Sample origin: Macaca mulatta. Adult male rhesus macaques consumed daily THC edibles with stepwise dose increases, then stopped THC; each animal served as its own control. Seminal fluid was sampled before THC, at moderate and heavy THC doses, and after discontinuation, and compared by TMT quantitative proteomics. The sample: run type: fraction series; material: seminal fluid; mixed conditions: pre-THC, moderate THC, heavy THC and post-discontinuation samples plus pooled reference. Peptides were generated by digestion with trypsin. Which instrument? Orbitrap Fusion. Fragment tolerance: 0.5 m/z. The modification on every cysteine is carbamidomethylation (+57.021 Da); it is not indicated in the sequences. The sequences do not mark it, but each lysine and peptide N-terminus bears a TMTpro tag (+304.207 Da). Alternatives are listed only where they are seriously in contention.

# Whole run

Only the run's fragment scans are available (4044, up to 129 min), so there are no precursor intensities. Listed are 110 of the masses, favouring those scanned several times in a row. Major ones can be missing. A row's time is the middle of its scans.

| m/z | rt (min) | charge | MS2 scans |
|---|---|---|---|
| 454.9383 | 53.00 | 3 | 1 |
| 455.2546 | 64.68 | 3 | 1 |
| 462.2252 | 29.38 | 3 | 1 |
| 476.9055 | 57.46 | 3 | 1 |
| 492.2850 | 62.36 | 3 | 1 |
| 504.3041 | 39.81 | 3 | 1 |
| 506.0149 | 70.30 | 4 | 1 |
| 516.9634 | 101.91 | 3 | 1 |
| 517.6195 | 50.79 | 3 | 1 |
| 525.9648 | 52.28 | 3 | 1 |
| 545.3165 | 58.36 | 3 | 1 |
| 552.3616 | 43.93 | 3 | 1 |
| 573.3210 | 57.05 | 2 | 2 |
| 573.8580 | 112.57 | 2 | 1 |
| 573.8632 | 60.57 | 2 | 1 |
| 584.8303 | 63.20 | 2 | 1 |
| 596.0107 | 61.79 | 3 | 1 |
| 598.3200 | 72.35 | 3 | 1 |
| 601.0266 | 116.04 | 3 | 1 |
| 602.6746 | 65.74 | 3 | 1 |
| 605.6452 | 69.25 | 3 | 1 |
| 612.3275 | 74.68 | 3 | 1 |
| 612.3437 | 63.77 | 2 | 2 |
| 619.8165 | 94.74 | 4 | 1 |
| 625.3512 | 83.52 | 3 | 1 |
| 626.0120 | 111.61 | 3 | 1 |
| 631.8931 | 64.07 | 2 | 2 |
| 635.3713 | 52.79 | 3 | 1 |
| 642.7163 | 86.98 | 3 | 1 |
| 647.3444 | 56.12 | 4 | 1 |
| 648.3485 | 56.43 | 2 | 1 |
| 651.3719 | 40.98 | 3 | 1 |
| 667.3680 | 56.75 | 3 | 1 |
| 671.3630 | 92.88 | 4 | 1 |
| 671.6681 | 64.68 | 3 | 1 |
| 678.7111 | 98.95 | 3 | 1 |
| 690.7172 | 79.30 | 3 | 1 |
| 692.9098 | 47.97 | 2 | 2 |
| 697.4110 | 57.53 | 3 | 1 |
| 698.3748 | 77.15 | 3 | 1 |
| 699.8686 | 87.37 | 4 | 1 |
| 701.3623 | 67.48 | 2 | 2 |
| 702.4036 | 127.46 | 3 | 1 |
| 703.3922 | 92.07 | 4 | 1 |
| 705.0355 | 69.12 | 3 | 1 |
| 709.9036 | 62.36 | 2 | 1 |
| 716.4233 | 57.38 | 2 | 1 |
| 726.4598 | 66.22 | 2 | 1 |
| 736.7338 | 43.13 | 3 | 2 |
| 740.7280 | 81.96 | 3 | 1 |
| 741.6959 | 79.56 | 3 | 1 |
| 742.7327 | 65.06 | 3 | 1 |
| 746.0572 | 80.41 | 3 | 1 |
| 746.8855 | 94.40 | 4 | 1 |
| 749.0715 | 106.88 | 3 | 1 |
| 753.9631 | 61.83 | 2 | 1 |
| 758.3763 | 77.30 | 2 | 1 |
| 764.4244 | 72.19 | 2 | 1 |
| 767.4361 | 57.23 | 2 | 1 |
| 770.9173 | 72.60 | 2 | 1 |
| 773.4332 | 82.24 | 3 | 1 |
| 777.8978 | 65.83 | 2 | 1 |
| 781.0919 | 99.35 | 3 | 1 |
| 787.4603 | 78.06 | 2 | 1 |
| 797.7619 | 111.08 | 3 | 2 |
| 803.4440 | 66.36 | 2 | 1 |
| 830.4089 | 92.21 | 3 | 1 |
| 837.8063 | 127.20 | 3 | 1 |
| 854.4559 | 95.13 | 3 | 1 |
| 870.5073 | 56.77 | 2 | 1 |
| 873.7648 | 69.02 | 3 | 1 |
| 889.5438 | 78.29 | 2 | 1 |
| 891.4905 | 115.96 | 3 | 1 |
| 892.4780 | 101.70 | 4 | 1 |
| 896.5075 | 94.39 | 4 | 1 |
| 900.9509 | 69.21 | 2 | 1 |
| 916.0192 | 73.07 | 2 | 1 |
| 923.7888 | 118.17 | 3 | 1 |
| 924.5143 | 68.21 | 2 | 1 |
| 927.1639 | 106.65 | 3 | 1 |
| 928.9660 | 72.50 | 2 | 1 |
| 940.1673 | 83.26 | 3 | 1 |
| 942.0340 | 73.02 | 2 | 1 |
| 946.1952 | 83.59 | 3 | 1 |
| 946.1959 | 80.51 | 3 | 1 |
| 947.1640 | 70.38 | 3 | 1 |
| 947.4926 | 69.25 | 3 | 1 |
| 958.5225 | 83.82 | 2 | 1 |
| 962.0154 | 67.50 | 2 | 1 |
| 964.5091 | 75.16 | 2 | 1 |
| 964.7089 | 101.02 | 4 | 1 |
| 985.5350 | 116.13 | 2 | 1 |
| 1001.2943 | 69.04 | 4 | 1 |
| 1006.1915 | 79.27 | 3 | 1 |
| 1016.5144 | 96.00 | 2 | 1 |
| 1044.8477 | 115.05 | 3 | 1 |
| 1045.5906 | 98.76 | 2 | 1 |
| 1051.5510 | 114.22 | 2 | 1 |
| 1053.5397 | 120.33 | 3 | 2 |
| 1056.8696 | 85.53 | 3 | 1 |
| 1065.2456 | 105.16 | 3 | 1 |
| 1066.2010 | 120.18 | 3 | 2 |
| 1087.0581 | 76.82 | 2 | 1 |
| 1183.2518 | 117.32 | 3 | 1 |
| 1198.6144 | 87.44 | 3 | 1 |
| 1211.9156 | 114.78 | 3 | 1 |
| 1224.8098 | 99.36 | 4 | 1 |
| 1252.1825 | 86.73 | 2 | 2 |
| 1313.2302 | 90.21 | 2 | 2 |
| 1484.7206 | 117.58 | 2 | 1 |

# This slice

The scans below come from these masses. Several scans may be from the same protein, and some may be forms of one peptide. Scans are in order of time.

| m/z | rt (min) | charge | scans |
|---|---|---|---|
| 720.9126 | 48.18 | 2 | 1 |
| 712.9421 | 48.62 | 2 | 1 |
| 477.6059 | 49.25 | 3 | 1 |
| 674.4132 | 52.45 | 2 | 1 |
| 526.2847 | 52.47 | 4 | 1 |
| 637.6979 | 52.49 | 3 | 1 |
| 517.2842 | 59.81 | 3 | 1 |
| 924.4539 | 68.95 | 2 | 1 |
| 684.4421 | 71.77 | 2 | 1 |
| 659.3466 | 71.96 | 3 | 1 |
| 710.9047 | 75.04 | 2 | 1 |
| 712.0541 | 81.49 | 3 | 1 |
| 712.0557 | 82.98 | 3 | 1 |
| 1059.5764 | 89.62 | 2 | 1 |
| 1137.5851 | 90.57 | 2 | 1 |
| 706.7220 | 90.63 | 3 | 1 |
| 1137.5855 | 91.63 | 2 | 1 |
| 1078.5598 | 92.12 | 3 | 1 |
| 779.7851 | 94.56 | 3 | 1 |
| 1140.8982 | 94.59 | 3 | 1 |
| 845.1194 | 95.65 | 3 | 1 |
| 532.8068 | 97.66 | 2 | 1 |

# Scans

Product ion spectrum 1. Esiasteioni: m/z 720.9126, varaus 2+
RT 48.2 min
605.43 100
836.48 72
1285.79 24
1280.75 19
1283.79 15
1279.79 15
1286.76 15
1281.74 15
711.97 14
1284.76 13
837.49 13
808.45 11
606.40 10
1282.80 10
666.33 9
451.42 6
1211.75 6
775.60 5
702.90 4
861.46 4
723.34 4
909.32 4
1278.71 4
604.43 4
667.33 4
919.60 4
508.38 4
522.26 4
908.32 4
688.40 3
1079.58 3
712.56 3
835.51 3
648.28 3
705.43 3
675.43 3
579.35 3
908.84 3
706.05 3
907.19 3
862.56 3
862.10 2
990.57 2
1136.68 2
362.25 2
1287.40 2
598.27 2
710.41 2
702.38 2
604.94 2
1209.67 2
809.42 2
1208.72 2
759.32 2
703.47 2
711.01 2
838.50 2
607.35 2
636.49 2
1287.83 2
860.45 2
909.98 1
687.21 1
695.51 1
Potential peptides:
1. GCGSGLPGK [high]
Protein: LY6/PLAUR domain containing 3 (LYPD3, A0A5F8AD82)
Annotated peaks: 451.42 = y1, 508.38 = y2, 522.26 = b2, 579.35 = b3, 605.43 = y3, 606.40 = y3 13C, 648.28 = b4-H2O, 666.33 = b4, 667.33 = b4 13C, 705.43 = b5-H2O, 711.97 = precursor-H2O^2, 723.34 = b5, 775.60 = y5, 808.45 = a6, 836.48 = b6, 837.49 = b6 13C, 919.60 = y7, 990.57 = b8, 1079.58 = y8

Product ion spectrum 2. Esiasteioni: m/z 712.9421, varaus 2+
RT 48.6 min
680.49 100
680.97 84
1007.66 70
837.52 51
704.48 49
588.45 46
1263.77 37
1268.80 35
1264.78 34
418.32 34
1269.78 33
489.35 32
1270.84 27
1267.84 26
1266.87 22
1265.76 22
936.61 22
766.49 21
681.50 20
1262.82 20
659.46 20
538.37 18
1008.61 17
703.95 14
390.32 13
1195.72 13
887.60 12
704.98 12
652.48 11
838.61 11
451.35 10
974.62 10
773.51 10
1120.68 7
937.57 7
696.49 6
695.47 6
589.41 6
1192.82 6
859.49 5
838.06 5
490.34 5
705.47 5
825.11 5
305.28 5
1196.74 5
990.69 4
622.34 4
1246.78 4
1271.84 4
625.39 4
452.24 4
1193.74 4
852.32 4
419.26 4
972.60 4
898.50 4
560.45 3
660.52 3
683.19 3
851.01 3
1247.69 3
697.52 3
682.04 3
Potential peptides:
1. IAVANNSK [high]
Protein: Plasma protease C1 inhibitor (SERPING1, F7F4G6)
Annotated peaks: 390.32 = a1, 418.32 = b1, 451.35 = y1, 452.24 = y1 13C, 489.35 = b2, 490.34 = b2 13C, 538.37 = y2, 560.45 = a3, 588.45 = b3, 589.41 = b3 13C, 652.48 = y3, 659.46 = b4, 660.52 = b4 13C, 703.95 = precursor-H2O^2, 766.49 = y4, 773.51 = b5, 837.52 = y5, 887.60 = b6, 936.61 = y6, 937.57 = y6 13C, 974.62 = b7, 1007.66 = y7, 1008.61 = y7 13C

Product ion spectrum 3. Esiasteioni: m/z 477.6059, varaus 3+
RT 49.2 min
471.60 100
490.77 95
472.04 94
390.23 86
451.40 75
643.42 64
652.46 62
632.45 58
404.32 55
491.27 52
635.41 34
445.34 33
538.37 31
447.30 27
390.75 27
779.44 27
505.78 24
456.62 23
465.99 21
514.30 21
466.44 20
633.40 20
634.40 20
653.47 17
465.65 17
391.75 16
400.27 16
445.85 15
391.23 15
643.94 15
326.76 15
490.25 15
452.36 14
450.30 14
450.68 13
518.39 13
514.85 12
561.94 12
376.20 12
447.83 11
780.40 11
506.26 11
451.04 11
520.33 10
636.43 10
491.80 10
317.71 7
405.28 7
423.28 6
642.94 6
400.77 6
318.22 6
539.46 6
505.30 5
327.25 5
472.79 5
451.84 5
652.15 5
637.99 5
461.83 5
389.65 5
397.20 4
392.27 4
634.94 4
Potential peptides:
1. VPMM[Oxidation]NSK [fairly high]
Protein: Plasma protease C1 inhibitor (SERPING1, F7F4G6)
Annotated peaks: 326.76 = y3^2, 390.23 = b4^2, 400.27 = y4^2, 404.32 = b1, 405.28 = b1 13C, 447.30 = b5^2, 451.40 = y1, 465.99 = y5^2, 471.60 = precursor-H2O^3, 490.77 = b6^2, 505.30 = y6-H2O^2, 514.30 = y6^2, 538.37 = y2, 539.46 = y2 13C, 632.45 = b3, 633.40 = b3 13C, 652.46 = y3, 653.47 = y3 13C, 779.44 = b4, 780.40 = b4 13C

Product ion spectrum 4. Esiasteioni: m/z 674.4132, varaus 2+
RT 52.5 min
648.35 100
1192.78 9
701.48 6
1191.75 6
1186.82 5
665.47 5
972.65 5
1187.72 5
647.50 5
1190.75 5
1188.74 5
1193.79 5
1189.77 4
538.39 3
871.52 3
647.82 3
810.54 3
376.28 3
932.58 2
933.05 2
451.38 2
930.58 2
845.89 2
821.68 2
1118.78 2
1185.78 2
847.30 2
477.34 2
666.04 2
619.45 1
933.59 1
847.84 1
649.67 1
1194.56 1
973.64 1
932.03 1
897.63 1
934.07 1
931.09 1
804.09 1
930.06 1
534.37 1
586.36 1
Potential peptides:
1. ATGIYSK [fairly high]
Protein: Carboxypeptidase D (CPD, A0A1D5QF46)
Annotated peaks: 376.28 = b1, 451.38 = y1, 538.39 = y2, 647.50 = b4, 665.47 = precursor-H2O^2, 701.48 = y3, 810.54 = b5, 871.52 = y5, 972.65 = y6, 973.64 = y6 13C

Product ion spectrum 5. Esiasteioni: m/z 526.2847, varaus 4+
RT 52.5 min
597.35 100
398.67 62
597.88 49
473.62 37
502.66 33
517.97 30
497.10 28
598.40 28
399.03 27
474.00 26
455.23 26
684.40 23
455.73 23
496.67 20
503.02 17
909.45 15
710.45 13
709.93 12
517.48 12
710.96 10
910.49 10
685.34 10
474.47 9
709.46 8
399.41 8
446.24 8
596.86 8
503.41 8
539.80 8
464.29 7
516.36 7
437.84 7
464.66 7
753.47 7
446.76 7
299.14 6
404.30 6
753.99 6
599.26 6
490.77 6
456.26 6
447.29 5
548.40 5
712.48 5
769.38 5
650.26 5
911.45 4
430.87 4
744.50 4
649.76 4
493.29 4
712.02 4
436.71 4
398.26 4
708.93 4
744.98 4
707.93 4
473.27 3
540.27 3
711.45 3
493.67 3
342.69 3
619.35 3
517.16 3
Potential peptides:
1. KHGFDPQSPLCAH [high]
Protein: Protein CREG1 (CREG1, H9EWY6)
Annotated peaks: 342.69 = y6^2, 446.24 = y8-H2O^2, 455.23 = y8^2, 473.62 = b7^3, 502.66 = b8^3, 597.35 = y5, 684.40 = y6, 685.34 = y6 13C, 709.93 = b7^2, 909.45 = y8, 910.49 = y8 13C

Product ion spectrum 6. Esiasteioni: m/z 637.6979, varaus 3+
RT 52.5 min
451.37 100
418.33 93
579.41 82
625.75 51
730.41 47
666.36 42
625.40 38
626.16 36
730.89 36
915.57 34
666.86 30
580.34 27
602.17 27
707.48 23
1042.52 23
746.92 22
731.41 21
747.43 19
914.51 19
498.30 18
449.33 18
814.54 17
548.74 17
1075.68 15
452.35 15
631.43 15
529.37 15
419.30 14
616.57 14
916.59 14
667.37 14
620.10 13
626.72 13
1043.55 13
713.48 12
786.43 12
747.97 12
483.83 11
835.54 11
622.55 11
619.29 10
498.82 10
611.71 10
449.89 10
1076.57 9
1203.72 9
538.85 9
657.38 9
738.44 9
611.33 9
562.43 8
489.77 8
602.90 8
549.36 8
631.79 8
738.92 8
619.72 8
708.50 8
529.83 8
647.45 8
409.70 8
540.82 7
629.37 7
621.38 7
Potential peptides:
1. LPPTTTCQQQK isolated at M+1 [fairly high]
Protein: Complement C2 (C2, F6YJW2)
Annotated peaks: 418.33 = b1, 419.30 = b1 13C, 449.33 = b6-H2O^2, 451.37 = y1, 452.35 = y1 13C, 498.30 = y5^2, 529.37 = b7-H2O^2, 548.74 = y6^2, 562.43 = y2-NH3, 579.41 = y2, 580.34 = y2 13C, 631.43 = precursor-H2O^3, 657.38 = b9-H2O^2, 666.36 = b9^2, 707.48 = y3, 708.50 = y3 13C, 713.48 = b4, 730.41 = b10^2, 746.92 = y10^2, 814.54 = b5, 835.54 = y4, 915.57 = b6, 916.59 = b6 13C, 1075.68 = b7, 1076.57 = b7 13C, 1203.72 = b8

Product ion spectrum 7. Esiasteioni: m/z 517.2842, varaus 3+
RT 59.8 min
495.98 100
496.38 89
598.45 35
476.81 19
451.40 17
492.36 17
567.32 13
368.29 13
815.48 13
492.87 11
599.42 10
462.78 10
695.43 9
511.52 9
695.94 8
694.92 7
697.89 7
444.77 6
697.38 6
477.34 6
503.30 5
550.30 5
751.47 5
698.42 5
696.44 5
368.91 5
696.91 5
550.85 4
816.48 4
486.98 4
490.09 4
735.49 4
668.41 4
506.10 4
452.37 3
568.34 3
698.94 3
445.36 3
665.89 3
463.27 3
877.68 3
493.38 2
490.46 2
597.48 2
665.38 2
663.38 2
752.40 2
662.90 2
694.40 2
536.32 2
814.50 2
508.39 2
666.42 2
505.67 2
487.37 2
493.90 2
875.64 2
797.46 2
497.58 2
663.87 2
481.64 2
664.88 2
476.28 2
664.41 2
Potential peptides:
1. M[Oxidation]DTFHFK [high]
Protein: Plasma protease C1 inhibitor (SERPING1, F7F4G6)
Annotated peaks: 368.29 = y3^2, 451.40 = y1, 476.81 = b5^2, 492.36 = y5^2, 511.52 = precursor-H2O^3, 567.32 = b2, 568.34 = b2 13C, 598.45 = y2, 599.42 = y2 13C, 668.41 = b3, 735.49 = y3, 815.48 = b4, 816.48 = b4 13C

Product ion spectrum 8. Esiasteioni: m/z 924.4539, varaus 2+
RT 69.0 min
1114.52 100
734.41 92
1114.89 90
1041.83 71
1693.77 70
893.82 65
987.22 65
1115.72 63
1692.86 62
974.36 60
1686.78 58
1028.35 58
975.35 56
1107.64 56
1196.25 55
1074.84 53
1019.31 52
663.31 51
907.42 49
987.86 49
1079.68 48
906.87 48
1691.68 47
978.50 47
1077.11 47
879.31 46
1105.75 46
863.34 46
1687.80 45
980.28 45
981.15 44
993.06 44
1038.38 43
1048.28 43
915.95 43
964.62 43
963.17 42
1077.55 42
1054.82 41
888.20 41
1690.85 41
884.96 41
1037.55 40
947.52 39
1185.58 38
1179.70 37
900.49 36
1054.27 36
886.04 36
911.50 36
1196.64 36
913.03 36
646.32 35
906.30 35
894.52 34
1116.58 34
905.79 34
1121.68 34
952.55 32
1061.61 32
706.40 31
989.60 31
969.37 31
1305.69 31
Potential peptides: unidentified

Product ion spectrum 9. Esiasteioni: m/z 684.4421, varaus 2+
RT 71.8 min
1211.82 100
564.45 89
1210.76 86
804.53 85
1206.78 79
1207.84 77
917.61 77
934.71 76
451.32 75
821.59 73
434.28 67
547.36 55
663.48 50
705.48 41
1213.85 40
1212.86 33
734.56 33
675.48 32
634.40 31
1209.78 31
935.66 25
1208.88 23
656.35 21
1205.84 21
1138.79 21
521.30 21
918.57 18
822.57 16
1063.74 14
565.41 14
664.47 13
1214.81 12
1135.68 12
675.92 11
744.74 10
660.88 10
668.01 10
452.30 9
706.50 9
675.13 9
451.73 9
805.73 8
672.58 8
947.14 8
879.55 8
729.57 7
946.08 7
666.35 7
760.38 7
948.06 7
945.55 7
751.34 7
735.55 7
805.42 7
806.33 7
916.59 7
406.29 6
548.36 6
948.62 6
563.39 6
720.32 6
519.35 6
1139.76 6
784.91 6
Potential peptides:
1. EISAVLK [high]
Protein: Carboxymethylenebutenolidase homolog (CMBL, F7GKB9)
Annotated peaks: 406.29 = a1, 434.28 = b1, 451.32 = y1, 519.35 = a2, 547.36 = b2, 548.36 = b2 13C, 564.45 = y2, 565.41 = y2 13C, 634.40 = b3, 663.48 = y3, 664.47 = y3 13C, 675.48 = precursor-H2O^2, 705.48 = b4, 706.50 = b4 13C, 734.56 = y4, 735.55 = y4 13C, 804.53 = b5, 805.42 = b5 13C, 821.59 = y5, 822.57 = y5 13C, 916.59 = y6-H2O, 917.61 = b6, 918.57 = b6 13C, 934.71 = y6, 935.66 = y6 13C

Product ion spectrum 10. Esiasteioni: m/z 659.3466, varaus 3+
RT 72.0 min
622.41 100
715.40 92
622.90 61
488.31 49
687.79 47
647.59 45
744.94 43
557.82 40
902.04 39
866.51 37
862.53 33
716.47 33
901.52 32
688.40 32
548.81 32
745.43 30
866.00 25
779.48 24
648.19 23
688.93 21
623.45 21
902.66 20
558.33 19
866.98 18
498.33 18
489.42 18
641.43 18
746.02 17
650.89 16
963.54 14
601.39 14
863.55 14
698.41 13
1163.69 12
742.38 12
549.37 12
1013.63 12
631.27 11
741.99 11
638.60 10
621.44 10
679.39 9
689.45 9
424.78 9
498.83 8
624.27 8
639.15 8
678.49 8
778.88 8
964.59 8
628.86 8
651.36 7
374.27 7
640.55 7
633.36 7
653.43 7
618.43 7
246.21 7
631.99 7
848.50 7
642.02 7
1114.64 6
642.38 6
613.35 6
Potential peptides:
1. TSQGTSFTFGGLNQAR [high]
Protein: NAD(P)(+)--arginine ADP-ribosyltransferase (ART3, A0A5F8AMS9)
Annotated peaks: 246.21 = y2, 374.27 = y3, 488.31 = y4, 489.42 = y4 13C, 548.81 = b8-H2O^2, 557.82 = b8^2, 601.39 = y5, 621.44 = b3, 622.41 = b9-H2O^2, 631.27 = b9^2, 640.55 = y6-H2O, 650.89 = b10-H2O^2, 653.43 = precursor-H2O^3, 678.49 = y13^2 or b4, 679.39 = b11-H2O^2, 688.40 = b11^2, 698.41 = y7-NH3, 715.40 = y7, 716.47 = y7 13C, 742.38 = y14^2, 744.94 = b12^2, 779.48 = b5, 848.50 = b6-H2O, 862.53 = y8, 863.55 = y8 13C, 866.00 = b14^2, 866.51 = b6, 901.52 = b15^2, 963.54 = y9, 964.59 = y9 13C, 1013.63 = b7, 1114.64 = b8

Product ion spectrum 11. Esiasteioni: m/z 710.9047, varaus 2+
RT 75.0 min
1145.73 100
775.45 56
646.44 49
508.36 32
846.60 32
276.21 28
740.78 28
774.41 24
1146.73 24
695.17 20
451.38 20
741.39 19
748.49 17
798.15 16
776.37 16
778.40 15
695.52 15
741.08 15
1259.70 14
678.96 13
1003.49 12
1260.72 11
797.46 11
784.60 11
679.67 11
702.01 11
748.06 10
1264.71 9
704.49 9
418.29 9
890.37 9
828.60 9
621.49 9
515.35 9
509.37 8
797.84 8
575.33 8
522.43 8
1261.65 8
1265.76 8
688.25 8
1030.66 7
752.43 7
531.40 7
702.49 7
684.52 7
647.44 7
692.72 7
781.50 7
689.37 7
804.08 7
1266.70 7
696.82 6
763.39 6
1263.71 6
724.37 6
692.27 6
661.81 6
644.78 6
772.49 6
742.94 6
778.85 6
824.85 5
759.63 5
Potential peptides:
1. LLDSLPSDTR [high]
Protein: Plasma protease C1 inhibitor (SERPING1, F7F4G6)
Annotated peaks: 276.21 = y2, 418.29 = b1, 531.40 = b2, 575.33 = y5, 646.44 = b3, 647.44 = b3 13C, 702.01 = precursor-H2O^2, 775.45 = y7, 776.37 = y7 13C, 828.60 = b5-H2O, 846.60 = b5, 890.37 = y8, 1003.49 = y9, 1030.66 = b7, 1145.73 = b8, 1146.73 = b8 13C

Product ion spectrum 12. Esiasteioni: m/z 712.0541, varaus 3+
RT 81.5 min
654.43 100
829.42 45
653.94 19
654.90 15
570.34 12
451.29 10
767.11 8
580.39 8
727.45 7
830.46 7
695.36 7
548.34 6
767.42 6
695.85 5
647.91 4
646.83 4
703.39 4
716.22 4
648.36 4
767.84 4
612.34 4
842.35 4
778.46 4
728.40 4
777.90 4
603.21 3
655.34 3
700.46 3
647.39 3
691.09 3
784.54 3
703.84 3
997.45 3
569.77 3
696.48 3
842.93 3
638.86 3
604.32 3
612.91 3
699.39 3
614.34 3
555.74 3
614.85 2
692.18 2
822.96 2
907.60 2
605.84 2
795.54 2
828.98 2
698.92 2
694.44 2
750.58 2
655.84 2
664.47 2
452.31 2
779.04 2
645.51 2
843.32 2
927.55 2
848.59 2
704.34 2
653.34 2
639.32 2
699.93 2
Potential peptides:
1. VTTNQDMLSIM[Oxidation]EK [fairly high]
Protein: Plasma protease C1 inhibitor (SERPING1, F7F4G6)
Annotated peaks: 451.29 = y1, 452.31 = y1 13C, 580.39 = y2, 727.45 = y3, 728.40 = y3 13C

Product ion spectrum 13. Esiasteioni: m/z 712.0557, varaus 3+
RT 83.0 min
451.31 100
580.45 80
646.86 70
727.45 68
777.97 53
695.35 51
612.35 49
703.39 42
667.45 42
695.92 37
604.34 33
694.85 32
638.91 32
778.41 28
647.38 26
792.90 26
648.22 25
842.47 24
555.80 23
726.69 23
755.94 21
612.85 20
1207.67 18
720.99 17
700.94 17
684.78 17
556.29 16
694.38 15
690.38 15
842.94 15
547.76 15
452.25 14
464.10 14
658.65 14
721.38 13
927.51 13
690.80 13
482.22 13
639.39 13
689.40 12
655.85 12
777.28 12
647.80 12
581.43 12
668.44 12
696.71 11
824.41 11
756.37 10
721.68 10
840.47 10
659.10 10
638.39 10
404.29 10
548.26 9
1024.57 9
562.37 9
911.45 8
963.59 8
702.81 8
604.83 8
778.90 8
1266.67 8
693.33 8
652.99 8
The same precursor as scan 12. Recurring here: that scan's y1, y2 and y3.
Potential peptides:
1. VTTNQDMLSIM[Oxidation]EK [fairly high]
2. VTTNQDM[Oxidation]LSIMEK [very low]
These differ only in where the modification sits.
Protein: Plasma protease C1 inhibitor (SERPING1, F7F4G6)
Annotated peaks under the best match: 404.29 = b1, 451.31 = y1, 452.25 = y1 13C, 482.22 = b6^2, 547.76 = b7^2, 562.37 = y2-H2O, 580.45 = y2, 581.43 = y2 13C, 604.34 = b8^2, 638.91 = b9-H2O^2, 695.35 = b10-H2O^2, 703.39 = b4-NH3, 727.45 = y3, 777.97 = b11^2, 840.47 = y4, 842.47 = b12^2, 927.51 = y5, 963.59 = b6, 1207.67 = b8, 1266.67 = a9

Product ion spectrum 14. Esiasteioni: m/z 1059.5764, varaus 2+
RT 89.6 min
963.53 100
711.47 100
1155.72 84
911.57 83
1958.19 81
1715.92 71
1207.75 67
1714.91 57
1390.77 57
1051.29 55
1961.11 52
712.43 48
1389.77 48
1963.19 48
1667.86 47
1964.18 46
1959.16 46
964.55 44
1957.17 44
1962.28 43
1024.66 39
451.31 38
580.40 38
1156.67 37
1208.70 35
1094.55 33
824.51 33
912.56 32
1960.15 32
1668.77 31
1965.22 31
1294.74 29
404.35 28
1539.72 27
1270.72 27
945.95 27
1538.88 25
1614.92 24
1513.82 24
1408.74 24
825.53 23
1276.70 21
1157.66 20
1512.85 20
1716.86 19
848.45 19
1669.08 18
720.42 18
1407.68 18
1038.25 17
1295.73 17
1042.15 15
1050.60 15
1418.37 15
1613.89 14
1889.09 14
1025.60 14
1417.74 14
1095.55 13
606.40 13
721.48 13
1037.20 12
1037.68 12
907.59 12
Against scan 12, this peptide measures about 16.00 Da lighter. Shared peaks include scan 12's y1 and y2. Shifted by that mass: that scan's y3 to 711.47.
Potential peptides:
1. VTTNQDMLSIMEK [high]
Protein: Plasma protease C1 inhibitor (SERPING1, F7F4G6)
Annotated peaks: 404.35 = b1, 451.31 = y1, 580.40 = y2, 606.40 = b3, 711.47 = y3, 712.43 = y3 13C, 720.42 = b4, 824.51 = y4, 848.45 = b5, 911.57 = y5, 912.56 = y5 13C, 963.53 = b6, 964.55 = b6 13C, 1024.66 = y6, 1025.60 = y6 13C, 1050.60 = precursor-H2O^2, 1094.55 = b7, 1095.55 = b7 13C, 1155.72 = y7, 1156.67 = y7 13C, 1207.75 = b8, 1208.70 = b8 13C, 1270.72 = y8, 1276.70 = b9-H2O, 1294.74 = b9, 1295.73 = b9 13C, 1389.77 = b10-H2O, 1390.77 = b10-NH3, 1407.68 = b10, 1512.85 = y10, 1538.88 = b11, 1539.72 = b11 13C, 1613.89 = y11, 1667.86 = b12, 1668.77 = b12 13C, 1714.91 = y12, 1715.92 = y12 13C

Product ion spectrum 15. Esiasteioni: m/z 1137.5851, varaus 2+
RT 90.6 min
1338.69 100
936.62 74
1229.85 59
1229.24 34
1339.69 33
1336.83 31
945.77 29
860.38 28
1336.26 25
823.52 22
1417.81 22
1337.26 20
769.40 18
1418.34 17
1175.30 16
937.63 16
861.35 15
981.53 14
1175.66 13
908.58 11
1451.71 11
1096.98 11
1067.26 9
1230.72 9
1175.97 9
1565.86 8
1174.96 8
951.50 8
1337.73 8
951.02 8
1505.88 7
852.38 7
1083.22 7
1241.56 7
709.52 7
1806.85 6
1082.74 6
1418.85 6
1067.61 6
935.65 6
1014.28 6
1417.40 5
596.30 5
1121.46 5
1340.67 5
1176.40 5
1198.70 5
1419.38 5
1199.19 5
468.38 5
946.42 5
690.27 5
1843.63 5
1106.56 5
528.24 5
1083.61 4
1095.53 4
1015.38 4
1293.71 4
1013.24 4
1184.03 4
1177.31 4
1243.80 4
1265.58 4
Potential peptides:
1. YQLNLPPYPDTACVYR [high]
Protein: NAD(P)H-hydrate epimerase (NAXE, A0A1D5Q3K1)
Annotated peaks: 468.38 = b1, 596.30 = b2, 709.52 = b3, 769.40 = y6, 823.52 = b4, 908.58 = a5, 936.62 = b5, 937.63 = b5 13C, 981.53 = y8, 1241.56 = y10, 1293.71 = b8, 1338.69 = y11, 1339.69 = y11 13C, 1451.71 = y12, 1505.88 = b10, 1565.86 = y13, 1806.85 = y15

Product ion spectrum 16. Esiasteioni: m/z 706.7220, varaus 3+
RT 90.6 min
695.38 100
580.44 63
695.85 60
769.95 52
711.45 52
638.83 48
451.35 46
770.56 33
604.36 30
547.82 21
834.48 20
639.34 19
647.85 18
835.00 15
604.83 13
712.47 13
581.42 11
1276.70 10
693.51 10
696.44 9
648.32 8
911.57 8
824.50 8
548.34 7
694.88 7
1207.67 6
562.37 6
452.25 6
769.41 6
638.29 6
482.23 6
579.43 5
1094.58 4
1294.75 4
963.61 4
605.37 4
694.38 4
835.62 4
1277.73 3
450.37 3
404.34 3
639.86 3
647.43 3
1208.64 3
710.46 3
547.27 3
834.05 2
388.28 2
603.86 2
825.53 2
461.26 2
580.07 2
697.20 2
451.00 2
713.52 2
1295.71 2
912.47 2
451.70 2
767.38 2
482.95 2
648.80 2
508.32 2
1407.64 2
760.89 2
Same neutral mass as scan 14, at another charge. Recurring here: that scan's b7, b8, b9, y1, y2, y3, y4 and y5.
Potential peptides:
1. VTTNQDMLSIMEK [high]
Protein: Plasma protease C1 inhibitor (SERPING1, F7F4G6)
Annotated peaks: 404.34 = b1, 451.35 = y1, 482.23 = b6^2, 547.82 = b7^2, 562.37 = y2-H2O, 580.44 = y2, 581.42 = y2 13C, 604.36 = b8^2, 638.83 = b9-H2O^2, 647.85 = b9^2, 693.51 = y3-H2O, 695.38 = b10-H2O^2, 711.45 = y3, 712.47 = y3 13C, 769.95 = b11^2, 824.50 = y4, 834.48 = b12^2, 911.57 = y5, 912.47 = y5 13C, 963.61 = b6, 1094.58 = b7, 1207.67 = b8, 1208.64 = b8 13C, 1276.70 = b9-H2O, 1277.73 = b9-H2O 13C, 1294.75 = b9, 1295.71 = b9 13C

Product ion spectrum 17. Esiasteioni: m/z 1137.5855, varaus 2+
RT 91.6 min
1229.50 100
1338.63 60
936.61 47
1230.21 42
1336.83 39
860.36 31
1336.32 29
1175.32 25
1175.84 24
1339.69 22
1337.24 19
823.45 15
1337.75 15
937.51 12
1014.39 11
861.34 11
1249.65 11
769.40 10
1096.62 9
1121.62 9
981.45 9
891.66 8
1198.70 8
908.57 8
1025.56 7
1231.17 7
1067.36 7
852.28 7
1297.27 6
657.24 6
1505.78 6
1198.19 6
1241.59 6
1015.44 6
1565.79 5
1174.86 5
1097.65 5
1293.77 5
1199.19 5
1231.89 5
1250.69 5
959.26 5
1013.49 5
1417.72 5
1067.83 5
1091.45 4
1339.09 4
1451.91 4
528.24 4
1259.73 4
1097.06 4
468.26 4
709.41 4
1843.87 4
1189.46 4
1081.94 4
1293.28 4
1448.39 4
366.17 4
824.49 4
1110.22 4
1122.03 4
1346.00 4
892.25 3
The same precursor as scan 15. Recurring here: scan 15's b5, b8, b10, y6, y8, y10, y11 and y13.
Potential peptides:
1. YQLNLPPYPDTACVYR [fairly high]
Protein: NAD(P)H-hydrate epimerase (NAXE, A0A1D5Q3K1)
Annotated peaks: 468.26 = b1, 709.41 = b3, 769.40 = y6, 823.45 = b4, 824.49 = b4 13C, 908.57 = a5, 936.61 = b5, 937.51 = b5 13C, 981.45 = y8, 1241.59 = y10, 1293.77 = b8, 1338.63 = y11, 1505.78 = b10, 1565.79 = y13

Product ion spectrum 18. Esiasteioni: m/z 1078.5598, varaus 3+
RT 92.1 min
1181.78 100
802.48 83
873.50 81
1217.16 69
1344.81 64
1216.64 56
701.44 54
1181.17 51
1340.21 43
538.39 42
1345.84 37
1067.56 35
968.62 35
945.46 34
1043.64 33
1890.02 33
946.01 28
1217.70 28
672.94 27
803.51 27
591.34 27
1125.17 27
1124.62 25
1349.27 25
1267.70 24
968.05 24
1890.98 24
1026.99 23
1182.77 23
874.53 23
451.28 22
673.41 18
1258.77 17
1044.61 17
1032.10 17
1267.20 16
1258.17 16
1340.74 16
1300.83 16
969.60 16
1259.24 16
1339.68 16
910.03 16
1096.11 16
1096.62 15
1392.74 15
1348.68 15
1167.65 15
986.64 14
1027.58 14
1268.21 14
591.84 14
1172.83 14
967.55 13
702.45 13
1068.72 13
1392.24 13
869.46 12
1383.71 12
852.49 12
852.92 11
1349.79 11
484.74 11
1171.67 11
Potential peptides:
1. LHGGSLVVNYPFDDDEQGLATYSK [high]
Protein: Carboxypeptidase D (CPD, A0A1D5QF46)
Annotated peaks: 451.28 = y1, 538.39 = y2, 591.34 = b9^2, 672.94 = b10^2, 701.44 = y3, 702.45 = y3 13C, 802.48 = y4, 803.51 = y4 13C, 852.49 = b13^2, 869.46 = b6, 873.50 = y5, 874.53 = y5 13C, 910.03 = b14^2, 945.46 = y14^2, 967.55 = b15^2, 968.62 = b7, 986.64 = y6, 1026.99 = y15^2, 1032.10 = b16^2, 1043.64 = y7, 1044.61 = y7 13C, 1067.56 = b8, 1068.72 = b8 13C, 1096.11 = b17^2, 1124.62 = b18^2 or y17-H2O^2, 1171.67 = y8, 1181.17 = b19^2, 1181.78 = b9, 1182.77 = b9 13C, 1216.64 = b20^2, 1258.17 = b21-H2O^2, 1267.20 = b21^2, 1300.83 = y9, 1340.21 = y22^2, 1344.81 = b10, 1345.84 = b10 13C, 1348.68 = b22^2, 1392.24 = b23^2, 1890.02 = y14, 1890.98 = y14 13C

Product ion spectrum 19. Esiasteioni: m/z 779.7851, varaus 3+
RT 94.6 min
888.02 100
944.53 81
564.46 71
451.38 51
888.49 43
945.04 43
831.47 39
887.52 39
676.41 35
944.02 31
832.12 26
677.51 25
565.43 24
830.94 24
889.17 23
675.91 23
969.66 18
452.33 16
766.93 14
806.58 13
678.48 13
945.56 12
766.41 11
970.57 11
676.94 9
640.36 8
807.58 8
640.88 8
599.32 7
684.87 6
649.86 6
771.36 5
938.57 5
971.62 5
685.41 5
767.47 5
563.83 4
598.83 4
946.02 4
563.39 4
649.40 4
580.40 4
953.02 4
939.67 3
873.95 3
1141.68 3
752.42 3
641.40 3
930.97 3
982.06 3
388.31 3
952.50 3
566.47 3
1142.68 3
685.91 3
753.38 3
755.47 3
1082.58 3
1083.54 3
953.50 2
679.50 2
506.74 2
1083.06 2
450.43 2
Potential peptides:
1. NVHEEVIATAYEIIK [high]
Protein: L-lactate dehydrogenase (LDHAL6B, A0A5F7ZWT5)
Annotated peaks: 451.38 = y1, 452.33 = y1 13C, 563.39 = b7^2, 564.46 = y2, 565.43 = y2 13C, 598.83 = b8^2, 640.36 = b9-H2O^2 or y14^3, 649.40 = b9^2, 675.91 = b10-H2O^2, 677.51 = y3, 678.48 = y3 13C, 684.87 = b10^2, 766.41 = b11^2 or b4-H2O, 806.58 = y4, 807.58 = y4 13C, 830.94 = b12^2, 887.52 = b13^2, 944.02 = b14^2, 969.66 = y5, 970.57 = y5 13C, 1141.68 = y7, 1142.68 = y7 13C

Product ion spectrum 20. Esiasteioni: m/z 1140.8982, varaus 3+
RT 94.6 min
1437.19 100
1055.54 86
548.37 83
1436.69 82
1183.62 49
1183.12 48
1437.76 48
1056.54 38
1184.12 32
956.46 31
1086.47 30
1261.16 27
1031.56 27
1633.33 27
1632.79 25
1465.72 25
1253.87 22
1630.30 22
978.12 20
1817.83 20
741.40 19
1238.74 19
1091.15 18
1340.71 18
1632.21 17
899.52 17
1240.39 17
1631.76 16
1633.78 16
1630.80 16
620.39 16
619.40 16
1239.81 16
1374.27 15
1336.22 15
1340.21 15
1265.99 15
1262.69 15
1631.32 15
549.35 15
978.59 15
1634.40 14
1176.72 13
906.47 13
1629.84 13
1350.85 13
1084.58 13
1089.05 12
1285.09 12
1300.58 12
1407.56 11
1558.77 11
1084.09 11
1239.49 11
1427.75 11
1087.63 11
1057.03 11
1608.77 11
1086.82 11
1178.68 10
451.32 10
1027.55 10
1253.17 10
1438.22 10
Potential peptides: unidentified

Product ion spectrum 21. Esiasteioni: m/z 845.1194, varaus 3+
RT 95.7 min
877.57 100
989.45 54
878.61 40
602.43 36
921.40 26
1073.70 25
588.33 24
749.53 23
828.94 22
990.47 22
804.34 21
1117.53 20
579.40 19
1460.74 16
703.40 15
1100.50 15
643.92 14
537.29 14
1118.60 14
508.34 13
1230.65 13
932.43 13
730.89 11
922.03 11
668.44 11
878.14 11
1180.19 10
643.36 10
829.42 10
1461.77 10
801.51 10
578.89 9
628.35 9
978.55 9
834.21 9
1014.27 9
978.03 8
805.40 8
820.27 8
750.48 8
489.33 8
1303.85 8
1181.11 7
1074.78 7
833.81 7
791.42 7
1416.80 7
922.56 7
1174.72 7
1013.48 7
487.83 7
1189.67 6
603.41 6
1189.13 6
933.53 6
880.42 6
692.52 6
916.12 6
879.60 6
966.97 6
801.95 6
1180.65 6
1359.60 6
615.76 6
Potential peptides:
1. ALLFQPVTELQGQTDFEHR [high]
Protein: ATP-dependent 6-phosphofructokinase (PFKM, F6WXS8)
Annotated peaks: 489.33 = b2, 588.33 = y4, 602.43 = b3, 603.41 = b3 13C, 615.76 = y10^2, 643.36 = b9-H2O^2, 703.40 = y5, 730.89 = y12^2, 749.53 = b4, 750.48 = b4 13C, 801.51 = b12^2, 804.34 = y6, 805.40 = y6 13C, 828.94 = y14^2, 877.57 = b5, 916.12 = b14^2, 932.43 = y7, 933.53 = y7 13C, 989.45 = y8, 990.47 = y8 13C, 1014.27 = y17-H2O^2, 1073.70 = b7, 1074.78 = b7 13C, 1100.50 = y9-NH3, 1117.53 = y9, 1118.60 = y9 13C, 1174.72 = b8, 1180.19 = b18^2, 1230.65 = y10, 1303.85 = b9, 1359.60 = y11, 1416.80 = b10, 1460.74 = y12, 1461.77 = y12 13C

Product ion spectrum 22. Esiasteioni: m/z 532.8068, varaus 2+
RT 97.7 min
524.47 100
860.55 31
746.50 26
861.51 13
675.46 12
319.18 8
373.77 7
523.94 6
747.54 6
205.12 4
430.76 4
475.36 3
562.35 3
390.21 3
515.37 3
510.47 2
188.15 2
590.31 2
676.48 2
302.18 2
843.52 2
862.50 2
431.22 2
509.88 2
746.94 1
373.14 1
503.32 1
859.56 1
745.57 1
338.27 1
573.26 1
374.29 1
Potential peptides:
1. LGEAASGR [low]
Protein: Solute carrier family 7 member 4 (SLC7A4, A0A5F7ZNW6), if the peptide is right
Annotated peaks: 319.18 = y3, 390.21 = y4, 475.36 = b2, 523.94 = precursor-H2O^2, 590.31 = y6, 675.46 = b4, 676.48 = b4 13C, 746.50 = b5

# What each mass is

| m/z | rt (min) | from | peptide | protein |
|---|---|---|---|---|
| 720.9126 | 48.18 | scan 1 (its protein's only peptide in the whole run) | GCGSGLPGK | LYPD3 (rests on one peptide) |
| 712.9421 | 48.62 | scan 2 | IAVANNSK | SERPING1 |
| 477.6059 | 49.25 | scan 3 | VPMM[Oxidation]NSK | SERPING1 |
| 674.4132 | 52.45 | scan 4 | ATGIYSK | CPD |
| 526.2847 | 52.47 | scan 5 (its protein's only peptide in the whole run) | KHGFDPQSPLCAH | CREG1 (rests on one peptide) |
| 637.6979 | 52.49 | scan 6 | LPPTTTCQQQK isolated at M+1 | Complement C2 (F6YJW2) |
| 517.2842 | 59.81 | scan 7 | M[Oxidation]DTFHFK | SERPING1 |
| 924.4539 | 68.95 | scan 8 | unknown | - |
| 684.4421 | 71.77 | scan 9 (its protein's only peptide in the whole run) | EISAVLK | CMBL (rests on one peptide) |
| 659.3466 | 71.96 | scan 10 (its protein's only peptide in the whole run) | TSQGTSFTFGGLNQAR | ART3 (rests on one peptide) |
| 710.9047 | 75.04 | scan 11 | LLDSLPSDTR | SERPING1 |
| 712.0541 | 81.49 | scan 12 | VTTNQDMLSIM[Oxidation]EK | SERPING1 |
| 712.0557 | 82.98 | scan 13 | VTTNQDMLSIM[Oxidation]EK (site uncertain) | SERPING1 |
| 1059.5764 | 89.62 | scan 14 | VTTNQDMLSIMEK | SERPING1 |
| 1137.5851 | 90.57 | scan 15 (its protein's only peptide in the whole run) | YQLNLPPYPDTACVYR | NAXE (rests on one peptide) |
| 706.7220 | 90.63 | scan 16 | VTTNQDMLSIMEK | SERPING1 |
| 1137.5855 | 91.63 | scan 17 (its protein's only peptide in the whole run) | YQLNLPPYPDTACVYR | NAXE (rests on one peptide) |
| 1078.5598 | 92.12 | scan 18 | LHGGSLVVNYPFDDDEQGLATYSK | CPD |
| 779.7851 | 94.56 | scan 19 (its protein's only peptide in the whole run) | NVHEEVIATAYEIIK | LDHAL6B (rests on one peptide) |
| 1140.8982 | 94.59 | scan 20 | unknown | - |
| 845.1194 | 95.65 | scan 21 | ALLFQPVTELQGQTDFEHR | PFKM |
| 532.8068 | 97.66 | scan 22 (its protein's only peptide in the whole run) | LGEAASGR (uncertain) | SLC7A4, if the peptide is right (rests on one peptide) |

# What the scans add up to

- Scans 2, 3, 7, 11, 12, 13, 14 and 16: 5 peptides of Plasma protease C1 inhibitor (SERPING1, F7F4G6). These scans cover residues 172-179, 404-413, 437-443, 449-455 and 530-542 of its 627 residues.
- Scans 4 and 18: 2 peptides of Carboxypeptidase D (CPD, A0A1D5QF46). These scans cover residues 275-281 and 670-693 of its 1378 residues.